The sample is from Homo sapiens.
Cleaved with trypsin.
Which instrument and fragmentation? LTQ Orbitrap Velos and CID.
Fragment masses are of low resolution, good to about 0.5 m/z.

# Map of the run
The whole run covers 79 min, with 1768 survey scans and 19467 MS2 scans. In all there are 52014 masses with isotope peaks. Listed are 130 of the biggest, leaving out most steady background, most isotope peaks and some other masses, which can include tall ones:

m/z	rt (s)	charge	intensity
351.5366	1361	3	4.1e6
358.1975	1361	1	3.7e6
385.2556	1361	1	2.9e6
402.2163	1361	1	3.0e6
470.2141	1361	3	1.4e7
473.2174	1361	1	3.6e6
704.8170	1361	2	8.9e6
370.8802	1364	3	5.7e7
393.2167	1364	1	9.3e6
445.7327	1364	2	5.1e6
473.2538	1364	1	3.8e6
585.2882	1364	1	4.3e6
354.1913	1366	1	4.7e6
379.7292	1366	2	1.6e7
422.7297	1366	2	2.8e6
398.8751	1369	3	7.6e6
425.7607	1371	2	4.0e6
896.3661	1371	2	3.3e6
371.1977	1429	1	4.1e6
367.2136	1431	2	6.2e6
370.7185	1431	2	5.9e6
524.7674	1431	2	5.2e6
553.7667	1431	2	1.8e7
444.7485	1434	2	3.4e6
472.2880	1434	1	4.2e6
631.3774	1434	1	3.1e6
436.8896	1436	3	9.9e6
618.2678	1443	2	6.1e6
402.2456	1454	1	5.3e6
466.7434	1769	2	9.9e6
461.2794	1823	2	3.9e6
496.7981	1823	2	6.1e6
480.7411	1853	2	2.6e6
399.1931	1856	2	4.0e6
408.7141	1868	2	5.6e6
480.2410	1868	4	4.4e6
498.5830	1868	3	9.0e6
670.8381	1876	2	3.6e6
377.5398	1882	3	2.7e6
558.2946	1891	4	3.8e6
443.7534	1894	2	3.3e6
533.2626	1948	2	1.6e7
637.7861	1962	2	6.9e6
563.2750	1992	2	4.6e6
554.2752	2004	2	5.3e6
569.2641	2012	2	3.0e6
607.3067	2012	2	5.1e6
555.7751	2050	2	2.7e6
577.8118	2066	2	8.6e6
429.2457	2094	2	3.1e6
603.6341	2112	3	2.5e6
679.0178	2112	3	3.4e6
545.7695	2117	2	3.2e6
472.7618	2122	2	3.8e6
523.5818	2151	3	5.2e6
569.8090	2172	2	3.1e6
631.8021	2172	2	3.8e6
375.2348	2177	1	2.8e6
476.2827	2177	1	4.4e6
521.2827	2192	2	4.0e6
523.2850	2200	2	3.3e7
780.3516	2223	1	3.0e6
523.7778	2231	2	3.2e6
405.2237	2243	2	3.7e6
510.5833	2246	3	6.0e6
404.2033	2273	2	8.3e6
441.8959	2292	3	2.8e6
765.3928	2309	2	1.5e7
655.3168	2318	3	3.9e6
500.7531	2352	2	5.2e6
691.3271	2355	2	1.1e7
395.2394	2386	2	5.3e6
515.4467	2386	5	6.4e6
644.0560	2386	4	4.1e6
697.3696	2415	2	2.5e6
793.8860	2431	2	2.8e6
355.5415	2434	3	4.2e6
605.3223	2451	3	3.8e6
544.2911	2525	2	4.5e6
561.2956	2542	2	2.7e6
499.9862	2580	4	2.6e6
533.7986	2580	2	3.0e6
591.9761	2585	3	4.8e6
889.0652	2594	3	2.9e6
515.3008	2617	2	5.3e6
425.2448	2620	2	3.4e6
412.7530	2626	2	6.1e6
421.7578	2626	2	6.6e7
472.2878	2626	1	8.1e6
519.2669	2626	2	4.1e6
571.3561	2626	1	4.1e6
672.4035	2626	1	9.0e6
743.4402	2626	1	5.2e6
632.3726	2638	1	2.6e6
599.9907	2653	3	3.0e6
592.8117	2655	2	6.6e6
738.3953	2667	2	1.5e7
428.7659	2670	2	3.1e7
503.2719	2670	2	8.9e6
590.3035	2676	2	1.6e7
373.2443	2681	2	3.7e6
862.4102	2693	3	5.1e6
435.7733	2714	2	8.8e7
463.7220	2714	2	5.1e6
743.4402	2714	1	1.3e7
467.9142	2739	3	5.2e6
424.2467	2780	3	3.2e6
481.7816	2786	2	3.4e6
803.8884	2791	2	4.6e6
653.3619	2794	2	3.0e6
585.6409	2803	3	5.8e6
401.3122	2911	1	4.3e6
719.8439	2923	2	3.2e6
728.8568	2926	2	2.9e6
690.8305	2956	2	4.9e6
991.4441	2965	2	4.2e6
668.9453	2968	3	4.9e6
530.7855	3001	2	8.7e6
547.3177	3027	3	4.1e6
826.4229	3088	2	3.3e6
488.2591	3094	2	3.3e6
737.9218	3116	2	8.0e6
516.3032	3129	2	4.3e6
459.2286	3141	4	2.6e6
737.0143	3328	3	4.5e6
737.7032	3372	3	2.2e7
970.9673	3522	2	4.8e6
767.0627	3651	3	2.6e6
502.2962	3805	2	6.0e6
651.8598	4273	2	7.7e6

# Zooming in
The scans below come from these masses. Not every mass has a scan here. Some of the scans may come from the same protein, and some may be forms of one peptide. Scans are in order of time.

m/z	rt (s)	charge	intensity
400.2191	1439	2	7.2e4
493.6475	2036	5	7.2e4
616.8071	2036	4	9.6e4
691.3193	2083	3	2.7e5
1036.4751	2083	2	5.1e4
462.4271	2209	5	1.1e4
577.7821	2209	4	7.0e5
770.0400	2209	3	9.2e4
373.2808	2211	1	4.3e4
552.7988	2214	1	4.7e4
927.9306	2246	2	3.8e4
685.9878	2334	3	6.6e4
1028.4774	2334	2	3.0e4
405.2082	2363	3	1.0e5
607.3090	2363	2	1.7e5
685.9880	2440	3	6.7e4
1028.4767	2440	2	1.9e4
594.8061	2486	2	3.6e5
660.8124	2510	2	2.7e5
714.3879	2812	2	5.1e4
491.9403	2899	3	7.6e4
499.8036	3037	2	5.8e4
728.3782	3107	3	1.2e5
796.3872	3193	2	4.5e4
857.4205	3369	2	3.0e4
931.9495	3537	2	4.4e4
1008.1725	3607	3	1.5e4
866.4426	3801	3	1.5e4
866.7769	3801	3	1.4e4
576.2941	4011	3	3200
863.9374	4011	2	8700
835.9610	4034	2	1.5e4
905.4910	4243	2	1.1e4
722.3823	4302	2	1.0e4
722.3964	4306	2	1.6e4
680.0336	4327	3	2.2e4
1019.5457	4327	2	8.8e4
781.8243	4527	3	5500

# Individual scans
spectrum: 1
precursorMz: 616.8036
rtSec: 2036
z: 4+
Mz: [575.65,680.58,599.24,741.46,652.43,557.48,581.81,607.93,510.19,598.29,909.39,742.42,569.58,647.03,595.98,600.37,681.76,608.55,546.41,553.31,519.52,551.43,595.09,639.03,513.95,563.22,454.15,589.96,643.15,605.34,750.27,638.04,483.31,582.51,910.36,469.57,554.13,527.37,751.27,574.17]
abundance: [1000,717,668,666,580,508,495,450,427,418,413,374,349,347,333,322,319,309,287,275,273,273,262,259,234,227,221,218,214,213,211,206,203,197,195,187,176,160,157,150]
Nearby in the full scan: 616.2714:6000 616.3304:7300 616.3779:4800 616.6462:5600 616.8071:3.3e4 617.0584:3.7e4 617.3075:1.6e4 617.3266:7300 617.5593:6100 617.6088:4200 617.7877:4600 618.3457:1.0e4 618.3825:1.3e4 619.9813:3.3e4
Putative peptide: RKLEVDSHSLHGPVNDEESSTK - 0.99
Identified fragments: 551.43 = y5 | 909.39 = y8 | 553.31 = y10²⁺ | 581.81 = y11²⁺ | 575.65 = y16³⁺ | 647.03 = y18³⁺ | 527.37 = b4 | 741.46 = b6 | 483.31 = b8²⁺ | 454.15 = b12³⁺ | 519.52 = b14³⁺ | 557.48 = b15³⁺ | 595.98 = b16³⁺ | 639.03 = b17³⁺ | 643.15 = b11-H2O²⁺ | 680.58 = b12²⁺ or y6 | 742.42 = b6+i | 910.36 = y8+i

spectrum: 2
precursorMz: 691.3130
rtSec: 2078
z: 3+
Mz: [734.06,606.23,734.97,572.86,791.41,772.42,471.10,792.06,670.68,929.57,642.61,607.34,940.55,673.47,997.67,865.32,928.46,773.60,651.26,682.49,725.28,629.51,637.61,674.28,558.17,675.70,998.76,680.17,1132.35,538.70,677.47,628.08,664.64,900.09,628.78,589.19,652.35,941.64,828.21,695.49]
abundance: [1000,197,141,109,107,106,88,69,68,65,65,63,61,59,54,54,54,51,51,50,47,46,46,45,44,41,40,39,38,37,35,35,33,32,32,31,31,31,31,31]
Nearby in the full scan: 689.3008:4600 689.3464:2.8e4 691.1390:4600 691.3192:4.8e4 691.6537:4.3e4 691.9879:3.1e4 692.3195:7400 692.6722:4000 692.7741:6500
Putative peptide: GSAQM[+15.9949]DPPQM[+15.9949]GPAPTEAVQK - 0.90
Identified fragments: 772.42 = y7 | 940.55 = y9 | 471.10 = y9²⁺ | 997.67 = y10 | 572.86 = y11²⁺ | 734.06 = y14²⁺ | 791.41 = y15²⁺ | 606.23 = b6 | 928.46 = b9 | 589.19 = b6-NH3 | 607.34 = b6+i | 773.60 = y7+i | 941.64 = y9+i | 998.76 = y10+i

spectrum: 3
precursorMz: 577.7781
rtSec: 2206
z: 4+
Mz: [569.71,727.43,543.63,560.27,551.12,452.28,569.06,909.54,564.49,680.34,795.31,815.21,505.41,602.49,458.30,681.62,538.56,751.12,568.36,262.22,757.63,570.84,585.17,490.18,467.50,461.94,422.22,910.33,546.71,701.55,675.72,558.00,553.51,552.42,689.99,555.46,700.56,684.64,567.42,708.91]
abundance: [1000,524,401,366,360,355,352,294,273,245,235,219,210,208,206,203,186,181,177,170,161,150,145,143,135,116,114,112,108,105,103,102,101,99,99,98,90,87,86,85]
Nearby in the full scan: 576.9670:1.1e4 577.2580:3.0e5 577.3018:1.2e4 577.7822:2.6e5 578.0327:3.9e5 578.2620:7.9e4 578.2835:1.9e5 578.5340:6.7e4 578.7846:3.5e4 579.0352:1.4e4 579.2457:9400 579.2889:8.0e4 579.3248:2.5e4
Compared with scan 1, this peptide measures about 156.10 Da lighter. Shared peaks include scan 1's y5, y8 and y10²⁺. Moved by the same mass, divided by the ion's charge: scan 1's b6 to 585.17 (b5 here), b14³⁺ to 467.50 (b13³⁺ here), b16³⁺ to 543.63 (b15³⁺ here).
Putative peptide: KLEVDSHSLHGPVNDEESSTK - 0.99
Identified fragments: 422.22 = y4 | 551.12 = y5 | 680.34 = y6 | 795.31 = y7 | 909.54 = y8 | 553.51 = y10²⁺ | 727.43 = y20³⁺ | 585.17 = b5 | 602.49 = b11²⁺ | 700.56 = b13²⁺ | 467.50 = b13³⁺ | 757.63 = b14²⁺ | 815.21 = b15²⁺ | 543.63 = b15³⁺ | 452.28 = b4-H2O | 568.36 = b5-NH3 | 505.41 = b9²⁺ or b14³⁺

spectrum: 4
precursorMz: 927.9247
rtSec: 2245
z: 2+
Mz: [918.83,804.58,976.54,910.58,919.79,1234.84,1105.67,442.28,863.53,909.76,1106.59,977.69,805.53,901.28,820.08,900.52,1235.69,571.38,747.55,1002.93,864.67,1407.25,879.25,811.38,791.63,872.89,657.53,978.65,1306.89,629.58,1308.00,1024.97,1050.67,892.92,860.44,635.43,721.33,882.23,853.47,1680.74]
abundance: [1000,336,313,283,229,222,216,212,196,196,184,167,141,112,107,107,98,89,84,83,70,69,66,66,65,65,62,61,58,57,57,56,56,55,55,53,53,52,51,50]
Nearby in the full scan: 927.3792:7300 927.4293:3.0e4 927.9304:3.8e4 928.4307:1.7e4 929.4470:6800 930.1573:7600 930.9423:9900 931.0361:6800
Putative peptide: ESGSSTAEEGDFSKGPIR with an M+1 precursor - 0.90
Identified fragments: 442.28 = y4 | 657.53 = y6 | 804.58 = y7 | 976.54 = y9 | 1105.67 = y10 | 1234.84 = y11 | 747.55 = y14²⁺ | 1050.67 = b11 | 860.44 = b9-H2O | 721.33 = a8 | 918.83 = prec-H2O²⁺ | 805.53 = y7+i | 977.69 = y9+i | 1106.59 = y10+i | 1235.69 = y11+i

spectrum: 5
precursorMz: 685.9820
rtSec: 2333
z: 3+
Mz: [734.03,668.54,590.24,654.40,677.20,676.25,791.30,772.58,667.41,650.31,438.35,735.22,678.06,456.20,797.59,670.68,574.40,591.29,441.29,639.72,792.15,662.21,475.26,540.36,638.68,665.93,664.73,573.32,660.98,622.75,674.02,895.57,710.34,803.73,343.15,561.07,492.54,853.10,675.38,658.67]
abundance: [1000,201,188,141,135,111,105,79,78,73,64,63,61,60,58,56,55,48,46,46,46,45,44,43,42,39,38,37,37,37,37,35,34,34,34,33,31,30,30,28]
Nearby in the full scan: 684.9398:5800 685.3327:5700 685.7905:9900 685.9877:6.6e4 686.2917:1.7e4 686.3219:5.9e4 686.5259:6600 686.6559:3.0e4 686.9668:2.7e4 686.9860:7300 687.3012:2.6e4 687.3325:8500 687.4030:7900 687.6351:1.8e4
Against scan 2, the neutral mass is about 15.99 Da lighter. Shared peaks include scan 2's y7, y14²⁺ and y15²⁺. Moved by the same mass: scan 2's b6 to 590.24.
Putative peptide: GSAQMDPPQM[+15.9949]GPAPTEAVQK - 0.90
Identified fragments: 574.40 = y5 | 675.38 = y6 | 772.58 = y7 | 734.03 = y14²⁺ | 791.30 = y15²⁺ | 475.26 = b5 | 590.24 = b6 | 676.25 = y13-H2O²⁺ | 677.20 = y13-NH3²⁺ | 591.29 = b6+i

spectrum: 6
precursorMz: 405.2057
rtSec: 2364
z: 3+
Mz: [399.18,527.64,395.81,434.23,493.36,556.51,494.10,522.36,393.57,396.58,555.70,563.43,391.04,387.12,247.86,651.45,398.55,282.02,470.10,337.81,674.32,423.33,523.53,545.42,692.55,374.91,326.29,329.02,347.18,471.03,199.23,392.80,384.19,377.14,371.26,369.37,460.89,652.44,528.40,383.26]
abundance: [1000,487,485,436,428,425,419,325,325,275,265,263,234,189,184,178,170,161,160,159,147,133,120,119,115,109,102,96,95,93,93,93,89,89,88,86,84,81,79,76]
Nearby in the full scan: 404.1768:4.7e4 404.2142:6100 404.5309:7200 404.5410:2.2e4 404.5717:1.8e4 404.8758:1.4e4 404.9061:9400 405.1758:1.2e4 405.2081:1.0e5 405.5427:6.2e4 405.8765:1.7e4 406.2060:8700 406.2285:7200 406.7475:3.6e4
Putative peptide: KFFVEESAEK - 0.99
Identified fragments: 347.18 = y3 | 434.23 = y4 | 563.43 = y5 | 692.55 = y6 | 423.33 = b3 | 522.36 = b4 | 651.45 = b5 | 326.29 = b5²⁺ | 391.04 = b6²⁺ | 460.89 = b8-H2O²⁺ or y8-H2O²⁺ | 470.10 = y8²⁺ or b8²⁺ | 523.53 = b4+i | 652.44 = b5+i

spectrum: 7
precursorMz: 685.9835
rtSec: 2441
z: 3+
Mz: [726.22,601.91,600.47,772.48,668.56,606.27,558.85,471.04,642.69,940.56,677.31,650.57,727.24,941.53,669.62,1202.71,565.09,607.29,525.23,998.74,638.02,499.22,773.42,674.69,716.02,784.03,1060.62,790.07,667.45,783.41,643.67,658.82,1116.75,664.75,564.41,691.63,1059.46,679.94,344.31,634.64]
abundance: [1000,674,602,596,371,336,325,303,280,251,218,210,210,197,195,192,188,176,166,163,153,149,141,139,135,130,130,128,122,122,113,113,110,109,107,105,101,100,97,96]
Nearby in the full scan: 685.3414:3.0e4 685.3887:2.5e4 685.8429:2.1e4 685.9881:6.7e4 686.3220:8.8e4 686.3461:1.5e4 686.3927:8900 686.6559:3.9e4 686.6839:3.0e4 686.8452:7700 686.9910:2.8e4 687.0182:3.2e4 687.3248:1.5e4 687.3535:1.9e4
Compared with scan 2, the neutral mass is about 15.99 Da lighter. Shared peaks include scan 2's b6, y7, y9 and y9²⁺. Shifted by that mass, divided by the ion's charge: that scan's y11²⁺ to 565.09, y14²⁺ to 726.22.
Putative peptide: GSAQM[+15.9949]DPPQMGPAPTEAVQK - 0.90
Identified fragments: 772.48 = y7 | 940.56 = y9 | 471.04 = y9²⁺ | 499.22 = y10²⁺ | 565.09 = y11²⁺ | 677.31 = y13²⁺ | 726.22 = y14²⁺ | 344.31 = b4 | 606.27 = b6 | 1059.46 = b10 | 558.85 = b11²⁺ | 642.69 = b13²⁺ | 691.63 = b14²⁺ | 668.56 = y13-H2O²⁺ | 783.41 = y15²⁺ or b8-NH3 | 773.42 = y7+i

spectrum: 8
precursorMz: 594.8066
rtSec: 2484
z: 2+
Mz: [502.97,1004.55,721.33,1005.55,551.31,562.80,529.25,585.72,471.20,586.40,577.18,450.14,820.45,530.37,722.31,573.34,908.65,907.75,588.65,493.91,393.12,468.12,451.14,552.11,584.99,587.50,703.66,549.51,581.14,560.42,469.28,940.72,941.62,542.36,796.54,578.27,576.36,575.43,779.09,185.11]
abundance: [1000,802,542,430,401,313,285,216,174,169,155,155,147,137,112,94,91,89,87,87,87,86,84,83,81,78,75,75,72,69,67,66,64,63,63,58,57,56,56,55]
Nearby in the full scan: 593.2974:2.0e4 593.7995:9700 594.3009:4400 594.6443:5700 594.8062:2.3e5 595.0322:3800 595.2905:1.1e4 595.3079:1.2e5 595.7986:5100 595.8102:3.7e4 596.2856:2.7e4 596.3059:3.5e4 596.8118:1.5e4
Putative peptide: SPPSVQSLAM[+15.9949]R - 0.99
Identified fragments: 393.12 = y3 | 721.33 = y6 | 820.45 = y7 | 1004.55 = y9 | 502.97 = y9²⁺ | 551.31 = y10²⁺ | 185.11 = b2 | 468.12 = b5 | 796.54 = b8 | 575.43 = y5-H2O | 576.36 = y5-NH3 | 493.91 = y9-H2O²⁺ | 542.36 = y10-H2O²⁺ | 450.14 = b5-H2O | 585.72 = prec-H2O²⁺ | 722.31 = y6+i | 1005.55 = y9+i

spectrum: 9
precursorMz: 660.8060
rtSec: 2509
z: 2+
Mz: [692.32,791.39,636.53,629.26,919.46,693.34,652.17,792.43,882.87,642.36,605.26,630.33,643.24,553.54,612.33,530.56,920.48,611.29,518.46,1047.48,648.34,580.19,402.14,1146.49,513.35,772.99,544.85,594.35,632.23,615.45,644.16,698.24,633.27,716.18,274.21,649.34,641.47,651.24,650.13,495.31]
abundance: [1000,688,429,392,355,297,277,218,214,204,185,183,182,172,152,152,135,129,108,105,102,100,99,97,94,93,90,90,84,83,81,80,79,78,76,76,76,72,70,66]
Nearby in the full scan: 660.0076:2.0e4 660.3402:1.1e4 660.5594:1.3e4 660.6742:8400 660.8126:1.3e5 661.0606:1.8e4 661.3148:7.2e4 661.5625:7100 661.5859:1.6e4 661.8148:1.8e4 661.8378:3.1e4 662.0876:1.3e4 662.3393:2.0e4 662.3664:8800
Putative peptide: GSAWQVSSEDVR - 0.99
Identified fragments: 274.21 = y2 | 605.26 = y5 | 692.32 = y6 | 791.39 = y7 | 919.46 = y8 | 553.54 = y9²⁺ | 632.23 = y11²⁺ | 402.14 = b4 | 629.26 = b6 | 716.18 = b7 | 1047.48 = b10 | 1146.49 = b11 | 513.35 = b5-NH3 | 611.29 = b6-H2O | 612.33 = b6-NH3 | 698.24 = b7-H2O | 630.33 = b6+i | 693.34 = y6+i | 792.43 = y7+i | 920.48 = y8+i

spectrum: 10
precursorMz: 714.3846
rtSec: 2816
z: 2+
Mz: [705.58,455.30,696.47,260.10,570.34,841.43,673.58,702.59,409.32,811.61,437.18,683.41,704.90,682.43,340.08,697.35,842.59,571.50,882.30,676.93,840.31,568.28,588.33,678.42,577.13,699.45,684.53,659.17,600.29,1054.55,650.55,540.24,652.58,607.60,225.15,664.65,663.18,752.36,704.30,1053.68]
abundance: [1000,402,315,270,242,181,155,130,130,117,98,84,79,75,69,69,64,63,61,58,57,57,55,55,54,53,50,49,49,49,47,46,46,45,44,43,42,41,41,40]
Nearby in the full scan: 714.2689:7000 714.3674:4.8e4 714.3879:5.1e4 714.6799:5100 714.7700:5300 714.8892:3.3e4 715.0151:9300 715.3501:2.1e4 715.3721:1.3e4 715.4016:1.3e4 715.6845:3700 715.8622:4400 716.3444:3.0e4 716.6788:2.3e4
Putative peptide: QM[+15.9949]VGGQQLPALAAK - 0.90
Identified fragments: 570.34 = y6 | 683.41 = y7 | 811.61 = y8 | 1053.68 = y11 | 650.55 = y13²⁺ | 455.30 = y5-H2O | 600.29 = b6-NH3 | 840.31 = b8-H2O | 841.43 = b8-NH3 | 705.58 = prec-H2O²⁺ | 571.50 = y6+i | 842.59 = b8-NH3+i

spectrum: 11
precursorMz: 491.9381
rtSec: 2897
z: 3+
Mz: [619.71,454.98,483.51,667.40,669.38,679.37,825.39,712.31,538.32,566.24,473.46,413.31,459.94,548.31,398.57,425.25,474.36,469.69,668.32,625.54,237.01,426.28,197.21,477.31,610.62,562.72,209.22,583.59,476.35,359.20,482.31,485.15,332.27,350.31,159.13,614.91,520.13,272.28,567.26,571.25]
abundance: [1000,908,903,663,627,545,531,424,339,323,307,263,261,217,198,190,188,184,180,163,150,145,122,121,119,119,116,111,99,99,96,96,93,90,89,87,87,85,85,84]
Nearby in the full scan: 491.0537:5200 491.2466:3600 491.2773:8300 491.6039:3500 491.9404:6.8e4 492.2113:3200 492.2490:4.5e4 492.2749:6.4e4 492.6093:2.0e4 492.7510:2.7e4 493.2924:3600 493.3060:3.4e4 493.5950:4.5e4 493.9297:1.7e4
Putative peptide: HVLSELKELSYR - 0.99
Identified fragments: 425.25 = y3 | 538.32 = y4 | 667.40 = y5 | 398.57 = y6²⁺ | 454.98 = y7²⁺ | 562.72 = y9²⁺ | 619.71 = y10²⁺ | 413.31 = y10³⁺ | 237.01 = b2 | 350.31 = b3 | 566.24 = b5 | 679.37 = b6 | 548.31 = b5-H2O | 459.94 = b8-H2O²⁺ | 209.22 = a2 | 567.26 = b5+i | 668.32 = y5+i

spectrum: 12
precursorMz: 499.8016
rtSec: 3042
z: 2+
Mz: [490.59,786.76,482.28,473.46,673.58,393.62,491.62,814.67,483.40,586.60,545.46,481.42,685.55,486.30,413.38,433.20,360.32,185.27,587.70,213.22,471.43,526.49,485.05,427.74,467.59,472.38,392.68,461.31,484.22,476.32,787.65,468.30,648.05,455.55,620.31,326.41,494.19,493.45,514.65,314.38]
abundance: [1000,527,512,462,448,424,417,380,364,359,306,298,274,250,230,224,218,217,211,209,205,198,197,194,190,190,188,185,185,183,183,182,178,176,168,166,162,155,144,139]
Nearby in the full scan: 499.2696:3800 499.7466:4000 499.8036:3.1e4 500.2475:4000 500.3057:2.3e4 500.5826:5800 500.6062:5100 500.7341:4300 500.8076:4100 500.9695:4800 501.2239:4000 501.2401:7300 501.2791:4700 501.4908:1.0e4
Putative peptide: IAEVLLNAR - 0.99
Identified fragments: 360.32 = y3 | 473.46 = y4 | 586.60 = y5 | 685.55 = y6 | 814.67 = y7 | 185.27 = b2 | 314.38 = b3 | 413.38 = b4 | 526.49 = b5

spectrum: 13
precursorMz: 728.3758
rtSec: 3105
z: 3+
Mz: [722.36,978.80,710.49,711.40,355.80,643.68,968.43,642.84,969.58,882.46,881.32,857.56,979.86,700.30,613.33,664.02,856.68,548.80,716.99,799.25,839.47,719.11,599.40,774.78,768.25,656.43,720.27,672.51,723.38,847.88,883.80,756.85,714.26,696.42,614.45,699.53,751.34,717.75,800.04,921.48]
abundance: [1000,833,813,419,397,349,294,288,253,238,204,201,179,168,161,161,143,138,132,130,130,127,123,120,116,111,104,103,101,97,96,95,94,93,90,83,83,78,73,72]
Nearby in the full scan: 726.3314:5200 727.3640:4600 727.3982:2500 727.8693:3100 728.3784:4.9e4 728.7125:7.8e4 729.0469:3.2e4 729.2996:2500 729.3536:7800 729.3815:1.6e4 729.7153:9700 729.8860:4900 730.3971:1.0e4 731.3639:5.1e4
Putative peptide: QVDENSLISTKEEPPVLER - 0.99
Identified fragments: 613.33 = y5 | 710.49 = y6 | 355.80 = y6²⁺ | 839.47 = y7 | 968.43 = y8 | 548.80 = y9²⁺ | 642.84 = y11²⁺ | 699.53 = y12²⁺ | 856.68 = y15²⁺ | 921.48 = y16²⁺ | 978.80 = y17²⁺ | 883.80 = b16²⁺ | 768.25 = b7-H2O | 882.46 = b8-NH3 | 664.02 = b12-H2O²⁺ | 599.40 = y10²⁺ or b11-H2O²⁺ | 722.36 = prec-H2O³⁺ | 711.40 = y6+i

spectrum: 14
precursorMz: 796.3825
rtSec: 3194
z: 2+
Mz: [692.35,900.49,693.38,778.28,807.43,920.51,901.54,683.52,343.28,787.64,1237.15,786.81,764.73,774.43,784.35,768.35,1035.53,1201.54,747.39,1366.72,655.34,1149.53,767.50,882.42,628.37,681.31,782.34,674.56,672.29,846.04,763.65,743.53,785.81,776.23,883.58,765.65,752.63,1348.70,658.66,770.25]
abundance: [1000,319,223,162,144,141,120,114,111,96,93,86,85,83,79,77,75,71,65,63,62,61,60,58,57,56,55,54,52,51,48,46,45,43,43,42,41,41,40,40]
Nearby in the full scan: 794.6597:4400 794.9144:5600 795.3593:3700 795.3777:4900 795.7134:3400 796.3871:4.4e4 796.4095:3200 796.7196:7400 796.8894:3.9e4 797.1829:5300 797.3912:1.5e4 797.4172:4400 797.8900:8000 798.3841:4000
Putative peptide: LLESNDLDPGFM[+15.9949]PK - 0.99
Identified fragments: 692.35 = y6 | 807.43 = y7 | 920.51 = y8 | 1035.53 = y9 | 1149.53 = y10 | 683.52 = y12²⁺ | 672.29 = b6 | 900.49 = b8 | 1201.54 = b11 | 1348.70 = b12 | 655.34 = b6-NH3 | 767.50 = b7-H2O | 768.35 = b7-NH3 | 882.42 = b8-H2O | 787.64 = prec-H2O²⁺ | 693.38 = y6+i | 901.54 = b8+i

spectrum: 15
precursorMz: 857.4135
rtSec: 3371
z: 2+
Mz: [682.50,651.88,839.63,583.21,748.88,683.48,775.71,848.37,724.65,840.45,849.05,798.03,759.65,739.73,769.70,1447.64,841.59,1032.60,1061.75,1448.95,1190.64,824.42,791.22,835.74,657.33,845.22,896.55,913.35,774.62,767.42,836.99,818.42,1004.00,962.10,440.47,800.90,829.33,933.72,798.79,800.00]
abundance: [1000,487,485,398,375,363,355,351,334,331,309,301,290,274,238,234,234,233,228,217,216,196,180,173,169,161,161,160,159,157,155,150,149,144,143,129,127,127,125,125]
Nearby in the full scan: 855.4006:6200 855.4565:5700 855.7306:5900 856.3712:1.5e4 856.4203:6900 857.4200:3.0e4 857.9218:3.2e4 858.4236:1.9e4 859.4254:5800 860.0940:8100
Putative peptide: ARELLVSYEEEQFT - 0.99
Identified fragments: 1032.60 = y8 | 583.21 = b5 | 682.50 = b6 | 769.70 = b7 | 1061.75 = b9 | 1190.64 = b10 | 1447.64 = b12 | 724.65 = b12²⁺ | 798.03 = b13²⁺ | 848.37 = prec-H2O²⁺ | 683.48 = b6+i

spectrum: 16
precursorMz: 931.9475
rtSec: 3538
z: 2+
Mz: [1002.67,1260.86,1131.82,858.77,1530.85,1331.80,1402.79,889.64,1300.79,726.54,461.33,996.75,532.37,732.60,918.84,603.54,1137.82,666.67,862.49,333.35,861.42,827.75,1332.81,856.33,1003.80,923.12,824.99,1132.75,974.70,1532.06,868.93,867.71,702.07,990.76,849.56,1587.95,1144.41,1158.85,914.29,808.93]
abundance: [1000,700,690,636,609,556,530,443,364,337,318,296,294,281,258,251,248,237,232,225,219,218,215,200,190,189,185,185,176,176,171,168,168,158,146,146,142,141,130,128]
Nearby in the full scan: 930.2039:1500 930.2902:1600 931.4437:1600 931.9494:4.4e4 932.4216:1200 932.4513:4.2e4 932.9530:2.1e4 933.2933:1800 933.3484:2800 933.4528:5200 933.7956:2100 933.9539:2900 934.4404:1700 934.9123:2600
Putative peptide: HLVNVYYLEEAAQGQE - 0.99
Identified fragments: 333.35 = y3 | 461.33 = y4 | 532.37 = y5 | 603.54 = y6 | 732.60 = y7 | 861.42 = y8 | 974.70 = y9 | 1137.82 = y10 | 1300.79 = y11 | 726.54 = b6 | 889.64 = b7 | 1002.67 = b8 | 1131.82 = b9 | 1260.86 = b10 | 1331.80 = b11 | 666.67 = b11²⁺ | 1402.79 = b12 | 702.07 = b12²⁺ | 1530.85 = b13 | 1587.95 = b14 | 858.77 = b15²⁺ | 923.12 = prec-H2O²⁺ | 1003.80 = b8+i | 1132.75 = b9+i | 1332.81 = b11+i

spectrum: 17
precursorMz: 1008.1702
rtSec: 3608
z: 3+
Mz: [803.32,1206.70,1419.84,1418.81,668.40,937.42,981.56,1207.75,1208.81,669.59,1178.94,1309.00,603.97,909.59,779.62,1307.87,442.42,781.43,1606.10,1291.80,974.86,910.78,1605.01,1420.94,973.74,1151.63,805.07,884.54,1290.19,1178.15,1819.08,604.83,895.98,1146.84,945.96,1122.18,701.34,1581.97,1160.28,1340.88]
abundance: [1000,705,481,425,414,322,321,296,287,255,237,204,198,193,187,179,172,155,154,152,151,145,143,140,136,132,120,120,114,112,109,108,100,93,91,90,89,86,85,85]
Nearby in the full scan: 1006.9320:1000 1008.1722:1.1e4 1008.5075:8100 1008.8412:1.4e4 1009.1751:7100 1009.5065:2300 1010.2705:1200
Putative peptide: SSASIGDM[+15.9949]EKEPGIPSLTPQAELPEPAVR - 0.90
Identified fragments: 442.42 = y4 | 668.40 = y6 | 781.43 = y7 | 981.56 = y9 | 1206.70 = y11 | 603.97 = y11²⁺ | 1307.87 = y12 | 1605.01 = y15 | 803.32 = y15²⁺ | 1151.63 = b11 | 1418.81 = b14 | 1178.15 = b23²⁺ | 1207.75 = y11+i | 1606.10 = y15+i

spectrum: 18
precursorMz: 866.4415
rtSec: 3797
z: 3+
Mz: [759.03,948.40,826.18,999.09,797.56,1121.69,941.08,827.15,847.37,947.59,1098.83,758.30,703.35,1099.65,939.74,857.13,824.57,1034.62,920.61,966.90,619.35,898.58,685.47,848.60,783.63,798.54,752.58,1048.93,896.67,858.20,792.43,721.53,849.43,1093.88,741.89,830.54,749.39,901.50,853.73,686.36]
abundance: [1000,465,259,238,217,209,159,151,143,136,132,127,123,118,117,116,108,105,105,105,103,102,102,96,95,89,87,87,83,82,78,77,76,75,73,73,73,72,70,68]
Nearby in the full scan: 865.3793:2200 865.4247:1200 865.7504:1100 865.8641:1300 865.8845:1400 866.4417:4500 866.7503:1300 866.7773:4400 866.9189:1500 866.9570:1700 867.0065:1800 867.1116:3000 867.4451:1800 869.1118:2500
Putative peptide: TNSAEVTPPVLSVM[+15.9949]GEATPVSIEPR - 0.60
Identified fragments: 797.56 = y7 | 898.58 = y8 | 1098.83 = y10 | 948.40 = y18²⁺ | 703.35 = b7 | 792.43 = y15-H2O²⁺ | 685.47 = b7-H2O | 798.54 = y7+i

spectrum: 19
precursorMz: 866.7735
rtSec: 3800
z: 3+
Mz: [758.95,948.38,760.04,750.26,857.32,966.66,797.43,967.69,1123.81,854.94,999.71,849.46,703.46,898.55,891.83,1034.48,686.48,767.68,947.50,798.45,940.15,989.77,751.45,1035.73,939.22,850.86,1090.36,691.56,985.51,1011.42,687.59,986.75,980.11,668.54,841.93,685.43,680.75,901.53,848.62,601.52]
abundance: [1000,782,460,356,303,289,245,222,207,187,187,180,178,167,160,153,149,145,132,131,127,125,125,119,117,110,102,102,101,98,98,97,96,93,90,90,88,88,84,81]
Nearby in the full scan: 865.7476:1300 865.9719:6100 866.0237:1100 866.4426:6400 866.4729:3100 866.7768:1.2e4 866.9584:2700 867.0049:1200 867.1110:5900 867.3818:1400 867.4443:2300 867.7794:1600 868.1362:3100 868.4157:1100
Putative peptide: TNSAEVTPPVLSVM[+15.9949]GEATPVSIEPR with an M+1 precursor - 0.45; alternatively TNSAEVTP[+15.9949]PVLSVMGEATPVSIEPR with an M+1 precursor - 0.10
The site of the modification is ambiguous.
Identified fragments, taking the likeliest candidate: 601.52 = y5 | 797.43 = y7 | 898.55 = y8 | 948.38 = y18²⁺ | 703.46 = b7 | 750.26 = b15²⁺ | 685.43 = b7-H2O | 850.86 = y16²⁺ or b17²⁺ | 798.45 = y7+i

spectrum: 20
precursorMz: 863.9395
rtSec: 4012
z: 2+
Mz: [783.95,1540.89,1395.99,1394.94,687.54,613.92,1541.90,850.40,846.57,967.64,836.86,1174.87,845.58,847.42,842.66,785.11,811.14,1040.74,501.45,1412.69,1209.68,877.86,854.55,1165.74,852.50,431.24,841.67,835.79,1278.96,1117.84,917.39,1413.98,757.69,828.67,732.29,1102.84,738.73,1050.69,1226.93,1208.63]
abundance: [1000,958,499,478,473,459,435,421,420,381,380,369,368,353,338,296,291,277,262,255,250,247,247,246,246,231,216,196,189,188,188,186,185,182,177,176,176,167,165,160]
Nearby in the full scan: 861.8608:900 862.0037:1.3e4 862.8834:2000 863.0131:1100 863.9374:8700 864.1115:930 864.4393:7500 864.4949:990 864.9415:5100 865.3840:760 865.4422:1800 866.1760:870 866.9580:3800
Putative peptide: SPYTLDSLYWSVKPA - 0.99
Identified fragments: 501.45 = y5 | 687.54 = y6 | 850.40 = y7 | 1050.69 = y9 | 1165.74 = y10 | 1278.96 = y11 | 1040.74 = b9 | 1226.93 = b10 | 1412.69 = b12 | 1540.89 = b13 | 431.24 = b4-H2O | 1208.63 = b10-H2O | 1541.90 = b13+i

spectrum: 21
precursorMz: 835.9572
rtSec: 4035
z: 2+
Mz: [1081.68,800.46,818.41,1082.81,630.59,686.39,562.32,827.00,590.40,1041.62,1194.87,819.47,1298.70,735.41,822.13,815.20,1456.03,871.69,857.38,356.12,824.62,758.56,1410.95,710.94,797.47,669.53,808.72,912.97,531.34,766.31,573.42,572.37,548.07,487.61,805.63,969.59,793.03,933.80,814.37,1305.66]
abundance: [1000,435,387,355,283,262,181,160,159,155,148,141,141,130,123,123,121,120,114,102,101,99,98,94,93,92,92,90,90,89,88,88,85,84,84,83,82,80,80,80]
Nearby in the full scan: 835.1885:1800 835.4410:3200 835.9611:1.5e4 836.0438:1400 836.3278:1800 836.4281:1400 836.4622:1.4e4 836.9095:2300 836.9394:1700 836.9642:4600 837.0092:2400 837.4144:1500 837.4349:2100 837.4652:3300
Putative peptide: M[+15.9949]LSELPALGISGIRPT - 0.90
Identified fragments: 630.59 = y6 | 800.46 = y8 | 1081.68 = y11 | 1194.87 = y12 | 1410.95 = y14 | 590.40 = b5 | 758.56 = b7 | 871.69 = b8 | 1041.62 = b10 | 1298.70 = b13 | 1305.66 = y13-H2O | 572.37 = b5-H2O | 669.53 = b6-H2O | 562.32 = a5 | 827.00 = prec-H2O²⁺ | 1082.81 = y11+i

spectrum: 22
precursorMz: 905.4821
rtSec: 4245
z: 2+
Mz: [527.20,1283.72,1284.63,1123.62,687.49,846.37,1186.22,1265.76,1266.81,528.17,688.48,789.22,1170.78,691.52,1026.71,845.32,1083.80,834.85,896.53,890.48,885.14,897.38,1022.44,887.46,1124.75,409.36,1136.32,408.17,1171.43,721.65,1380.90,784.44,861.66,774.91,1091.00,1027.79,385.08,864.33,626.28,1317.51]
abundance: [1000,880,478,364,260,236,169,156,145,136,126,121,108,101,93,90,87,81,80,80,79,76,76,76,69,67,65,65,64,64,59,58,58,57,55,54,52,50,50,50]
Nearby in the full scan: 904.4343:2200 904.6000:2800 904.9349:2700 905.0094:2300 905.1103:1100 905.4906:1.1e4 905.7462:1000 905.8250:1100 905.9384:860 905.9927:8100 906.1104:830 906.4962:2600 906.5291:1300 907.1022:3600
Putative peptide: PHPELLPELGSLPPVNT - 0.99
Identified fragments: 527.20 = y5 | 1123.62 = y11 | 687.49 = b6 | 1083.80 = b10 | 1170.78 = b11 | 1283.72 = b12 | 1380.90 = b13 | 789.22 = b15²⁺ | 846.37 = b16²⁺ | 1265.76 = b12-H2O | 1026.71 = y10 or b9 | 896.53 = prec-H2O²⁺ | 528.17 = y5+i | 688.48 = b6+i | 1124.75 = y11+i | 1266.81 = b12-H2O+i | 1284.63 = b12+i

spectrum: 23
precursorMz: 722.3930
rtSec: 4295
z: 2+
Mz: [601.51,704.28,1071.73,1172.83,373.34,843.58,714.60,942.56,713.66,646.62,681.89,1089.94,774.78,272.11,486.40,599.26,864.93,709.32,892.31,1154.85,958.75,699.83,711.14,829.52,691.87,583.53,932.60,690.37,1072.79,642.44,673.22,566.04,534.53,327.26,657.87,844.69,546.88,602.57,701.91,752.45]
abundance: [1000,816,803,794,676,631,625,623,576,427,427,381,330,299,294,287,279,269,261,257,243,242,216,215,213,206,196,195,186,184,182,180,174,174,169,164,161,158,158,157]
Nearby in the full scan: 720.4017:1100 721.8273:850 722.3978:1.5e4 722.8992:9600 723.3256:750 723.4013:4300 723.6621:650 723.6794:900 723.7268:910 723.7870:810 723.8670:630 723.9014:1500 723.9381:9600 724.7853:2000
Putative peptide: AALVM[+15.9949]DLIDLTPR - 0.99
Identified fragments: 272.11 = y2 | 373.34 = y3 | 486.40 = y4 | 601.51 = y5 | 714.60 = y6 | 942.56 = y8 | 1089.94 = y9 | 843.58 = b8 | 958.75 = b9 | 1071.73 = b10 | 1172.83 = b11 | 583.53 = y5-H2O | 1154.85 = b11-H2O | 327.26 = a4 | 713.66 = prec-H2O²⁺ | 602.57 = y5+i | 844.69 = b8+i | 1072.79 = b10+i

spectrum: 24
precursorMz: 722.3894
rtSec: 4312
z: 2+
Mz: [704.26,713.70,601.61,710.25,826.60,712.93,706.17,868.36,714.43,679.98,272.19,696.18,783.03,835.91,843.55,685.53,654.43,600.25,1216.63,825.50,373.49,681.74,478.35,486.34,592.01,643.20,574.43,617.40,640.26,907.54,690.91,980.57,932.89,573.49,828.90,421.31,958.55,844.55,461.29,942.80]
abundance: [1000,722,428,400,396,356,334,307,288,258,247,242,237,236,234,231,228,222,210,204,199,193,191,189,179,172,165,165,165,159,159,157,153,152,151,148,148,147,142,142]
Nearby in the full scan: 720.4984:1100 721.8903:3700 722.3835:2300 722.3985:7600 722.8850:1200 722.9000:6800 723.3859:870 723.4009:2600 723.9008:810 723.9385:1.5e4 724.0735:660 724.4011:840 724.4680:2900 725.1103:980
The same precursor as scan 23 and at about the same time. Shared peaks include that scan's b8, b9, y2, y4 and y6.
Putative peptide: AALVM[+15.9949]DLIDLTPR - 0.99
Identified fragments: 272.19 = y2 | 486.34 = y4 | 714.43 = y6 | 617.40 = b6 | 843.55 = b8 | 958.55 = b9 | 825.50 = b8-H2O | 713.70 = prec-H2O²⁺ | 844.55 = b8+i

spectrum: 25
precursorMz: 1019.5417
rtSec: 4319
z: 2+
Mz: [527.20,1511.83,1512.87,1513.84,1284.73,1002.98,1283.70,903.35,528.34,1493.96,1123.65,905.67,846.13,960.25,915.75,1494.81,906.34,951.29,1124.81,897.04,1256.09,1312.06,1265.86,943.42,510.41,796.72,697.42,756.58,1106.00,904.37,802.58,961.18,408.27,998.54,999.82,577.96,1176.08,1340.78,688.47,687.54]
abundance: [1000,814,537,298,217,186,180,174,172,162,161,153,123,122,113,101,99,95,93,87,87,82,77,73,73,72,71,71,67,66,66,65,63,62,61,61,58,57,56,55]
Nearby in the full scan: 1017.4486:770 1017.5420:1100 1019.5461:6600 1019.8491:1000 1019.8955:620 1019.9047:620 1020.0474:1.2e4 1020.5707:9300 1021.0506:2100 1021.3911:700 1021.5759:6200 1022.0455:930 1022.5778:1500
Relative to scan 22, this peptide measures about 228.12 Da heavier. Recurring here: that scan's y5 and y11. Shifted by that mass, divided by the ion's charge: scan 22's b6 to 915.75 (b8 here), b12 to 1511.83 (b14 here), b15²⁺ to 903.35 (b17²⁺ here), b16²⁺ to 960.25 (b18²⁺ here).
Putative peptide: LDPHPELLPELGSLPPVNT - 0.90
Identified fragments: 527.20 = y5 | 1123.65 = y11 | 905.67 = y17²⁺ | 802.58 = b7 | 915.75 = b8 | 1511.83 = b14 | 756.58 = b14²⁺ | 903.35 = b17²⁺ | 960.25 = b18²⁺ | 510.41 = y5-NH3 | 1493.96 = b14-H2O | 1283.70 = a12 | 528.34 = y5+i | 1124.81 = y11+i | 1494.81 = b14-H2O+i | 1512.87 = b14+i

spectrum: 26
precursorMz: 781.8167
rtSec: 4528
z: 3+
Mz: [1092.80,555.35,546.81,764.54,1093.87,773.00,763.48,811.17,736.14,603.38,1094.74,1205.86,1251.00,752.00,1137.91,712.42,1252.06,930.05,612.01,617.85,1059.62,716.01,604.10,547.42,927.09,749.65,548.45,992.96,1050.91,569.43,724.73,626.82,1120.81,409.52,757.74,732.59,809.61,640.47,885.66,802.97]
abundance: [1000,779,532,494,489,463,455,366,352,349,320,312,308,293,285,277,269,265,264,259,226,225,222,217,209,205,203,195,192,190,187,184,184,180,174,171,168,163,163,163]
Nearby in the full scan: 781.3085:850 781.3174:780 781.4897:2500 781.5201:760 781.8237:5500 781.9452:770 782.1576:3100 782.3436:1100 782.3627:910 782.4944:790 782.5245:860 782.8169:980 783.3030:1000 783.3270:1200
Putative peptide: LLGKVTIAQGGVLPNIQAVLLPK with an M+1 precursor - 0.75; alternatively LLGKVTIAQ[+0.9840]GGVLPNIQAVLLPK - 0.05
Either deamidation, or the instrument picked a heavier isotope.
Identified fragments, taking the likeliest candidate: 640.47 = y6 | 1092.80 = y10 | 1205.86 = y11 | 603.38 = y11²⁺ | 809.61 = y16²⁺ | 1137.91 = b12 | 1251.00 = b13 | 569.43 = y5 or b12²⁺ | 1093.87 = y10+i | 1252.06 = b13+i

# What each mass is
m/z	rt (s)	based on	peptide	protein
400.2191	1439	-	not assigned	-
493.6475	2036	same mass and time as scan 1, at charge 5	RKLEVDSHSLHGPVNDEESSTK	REST
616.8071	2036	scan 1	RKLEVDSHSLHGPVNDEESSTK	REST
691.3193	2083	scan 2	GSAQM[+15.9949]DPPQM[+15.9949]GPAPTEAVQK	REST
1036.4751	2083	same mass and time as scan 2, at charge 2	GSAQM[+15.9949]DPPQM[+15.9949]GPAPTEAVQK	REST
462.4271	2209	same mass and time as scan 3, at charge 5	KLEVDSHSLHGPVNDEESSTK	REST
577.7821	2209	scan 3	KLEVDSHSLHGPVNDEESSTK	REST
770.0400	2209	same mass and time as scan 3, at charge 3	KLEVDSHSLHGPVNDEESSTK	REST
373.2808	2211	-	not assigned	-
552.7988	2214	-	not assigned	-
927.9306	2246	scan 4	ESGSSTAEEGDFSKGPIR with an M+1 precursor	REST
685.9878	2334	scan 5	GSAQMDPPQM[+15.9949]GPAPTEAVQK	REST
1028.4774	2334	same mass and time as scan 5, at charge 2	GSAQMDPPQM[+15.9949]GPAPTEAVQK	REST
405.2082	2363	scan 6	KFFVEESAEK	REST
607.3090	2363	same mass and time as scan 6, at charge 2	KFFVEESAEK	REST
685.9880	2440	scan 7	GSAQM[+15.9949]DPPQMGPAPTEAVQK	REST
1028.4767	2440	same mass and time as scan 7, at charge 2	GSAQM[+15.9949]DPPQMGPAPTEAVQK	REST
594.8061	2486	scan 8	SPPSVQSLAM[+15.9949]R	EHMT2
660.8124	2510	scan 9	GSAWQVSSEDVR	LAS1L
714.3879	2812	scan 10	QM[+15.9949]VGGQQLPALAAK	NSD1
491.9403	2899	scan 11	HVLSELKELSYR	NSD1
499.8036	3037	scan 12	IAEVLLNAR	EHMT2
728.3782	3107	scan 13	QVDENSLISTKEEPPVLER	NSD1
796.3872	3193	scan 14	LLESNDLDPGFM[+15.9949]PK	NSD1
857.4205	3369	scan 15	ARELLVSYEEEQFT	LAS1L
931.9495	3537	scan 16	HLVNVYYLEEAAQGQE	REST
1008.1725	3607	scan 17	SSASIGDM[+15.9949]EKEPGIPSLTPQAELPEPAVR	NSD1
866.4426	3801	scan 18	TNSAEVTPPVLSVM[+15.9949]GEATPVSIEPR (uncertain)	MIDEAS, if the peptide is right
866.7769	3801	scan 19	TNSAEVTPPVLSVM[+15.9949]GEATPVSIEPR with an M+1 precursor (only a guess)	MIDEAS, if the peptide is right
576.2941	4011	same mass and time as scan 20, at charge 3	SPYTLDSLYWSVKPA	LAS1L
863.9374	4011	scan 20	SPYTLDSLYWSVKPA	LAS1L
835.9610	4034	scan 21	M[+15.9949]LSELPALGISGIRPT	LAS1L
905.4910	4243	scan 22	PHPELLPELGSLPPVNT	EHMT2
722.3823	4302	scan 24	AALVM[+15.9949]DLIDLTPR	NSD1
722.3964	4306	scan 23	AALVM[+15.9949]DLIDLTPR	NSD1
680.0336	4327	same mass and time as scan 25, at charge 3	LDPHPELLPELGSLPPVNT	EHMT2
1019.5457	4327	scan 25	LDPHPELLPELGSLPPVNT	EHMT2
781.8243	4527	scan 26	LLGKVTIAQGGVLPNIQAVLLPK with an M+1 precursor (uncertain)	H2AC7 (or a close relative), if the peptide is right

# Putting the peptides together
- Scans 1, 2, 3, 4, 5, 6, 7 and 16: 6 peptides of RE1-silencing transcription factor (REST, Q13127). These scans cover residues 185-194, 200-217, 521-542, 604-623 and 1082-1097 of its 1097 residues.
- Scans 8, 12, 22 and 25: 4 peptides of Histone-lysine N-methyltransferase EHMT2 (EHMT2, Q96KQ7). These scans cover residues 140-150, 833-841 and 1192-1210 of its 1210 residues.
- Scans 9, 15, 20 and 21: 4 peptides of Ribosomal biogenesis protein LAS1L (LAS1L, Q9Y4W2). These scans cover residues 269-282, 402-417, 528-542 and 635-646 of its 734 residues.
- Scans 10, 11, 13, 14, 17, 23 and 24: 6 peptides of Histone-lysine N-methyltransferase, H3 lysine-36 specific (NSD1, Q96L73). These scans cover residues 859-870, 1240-1268, 1329-1347, 1412-1425, 2452-2464 and 2582-2595 of its 2696 residues.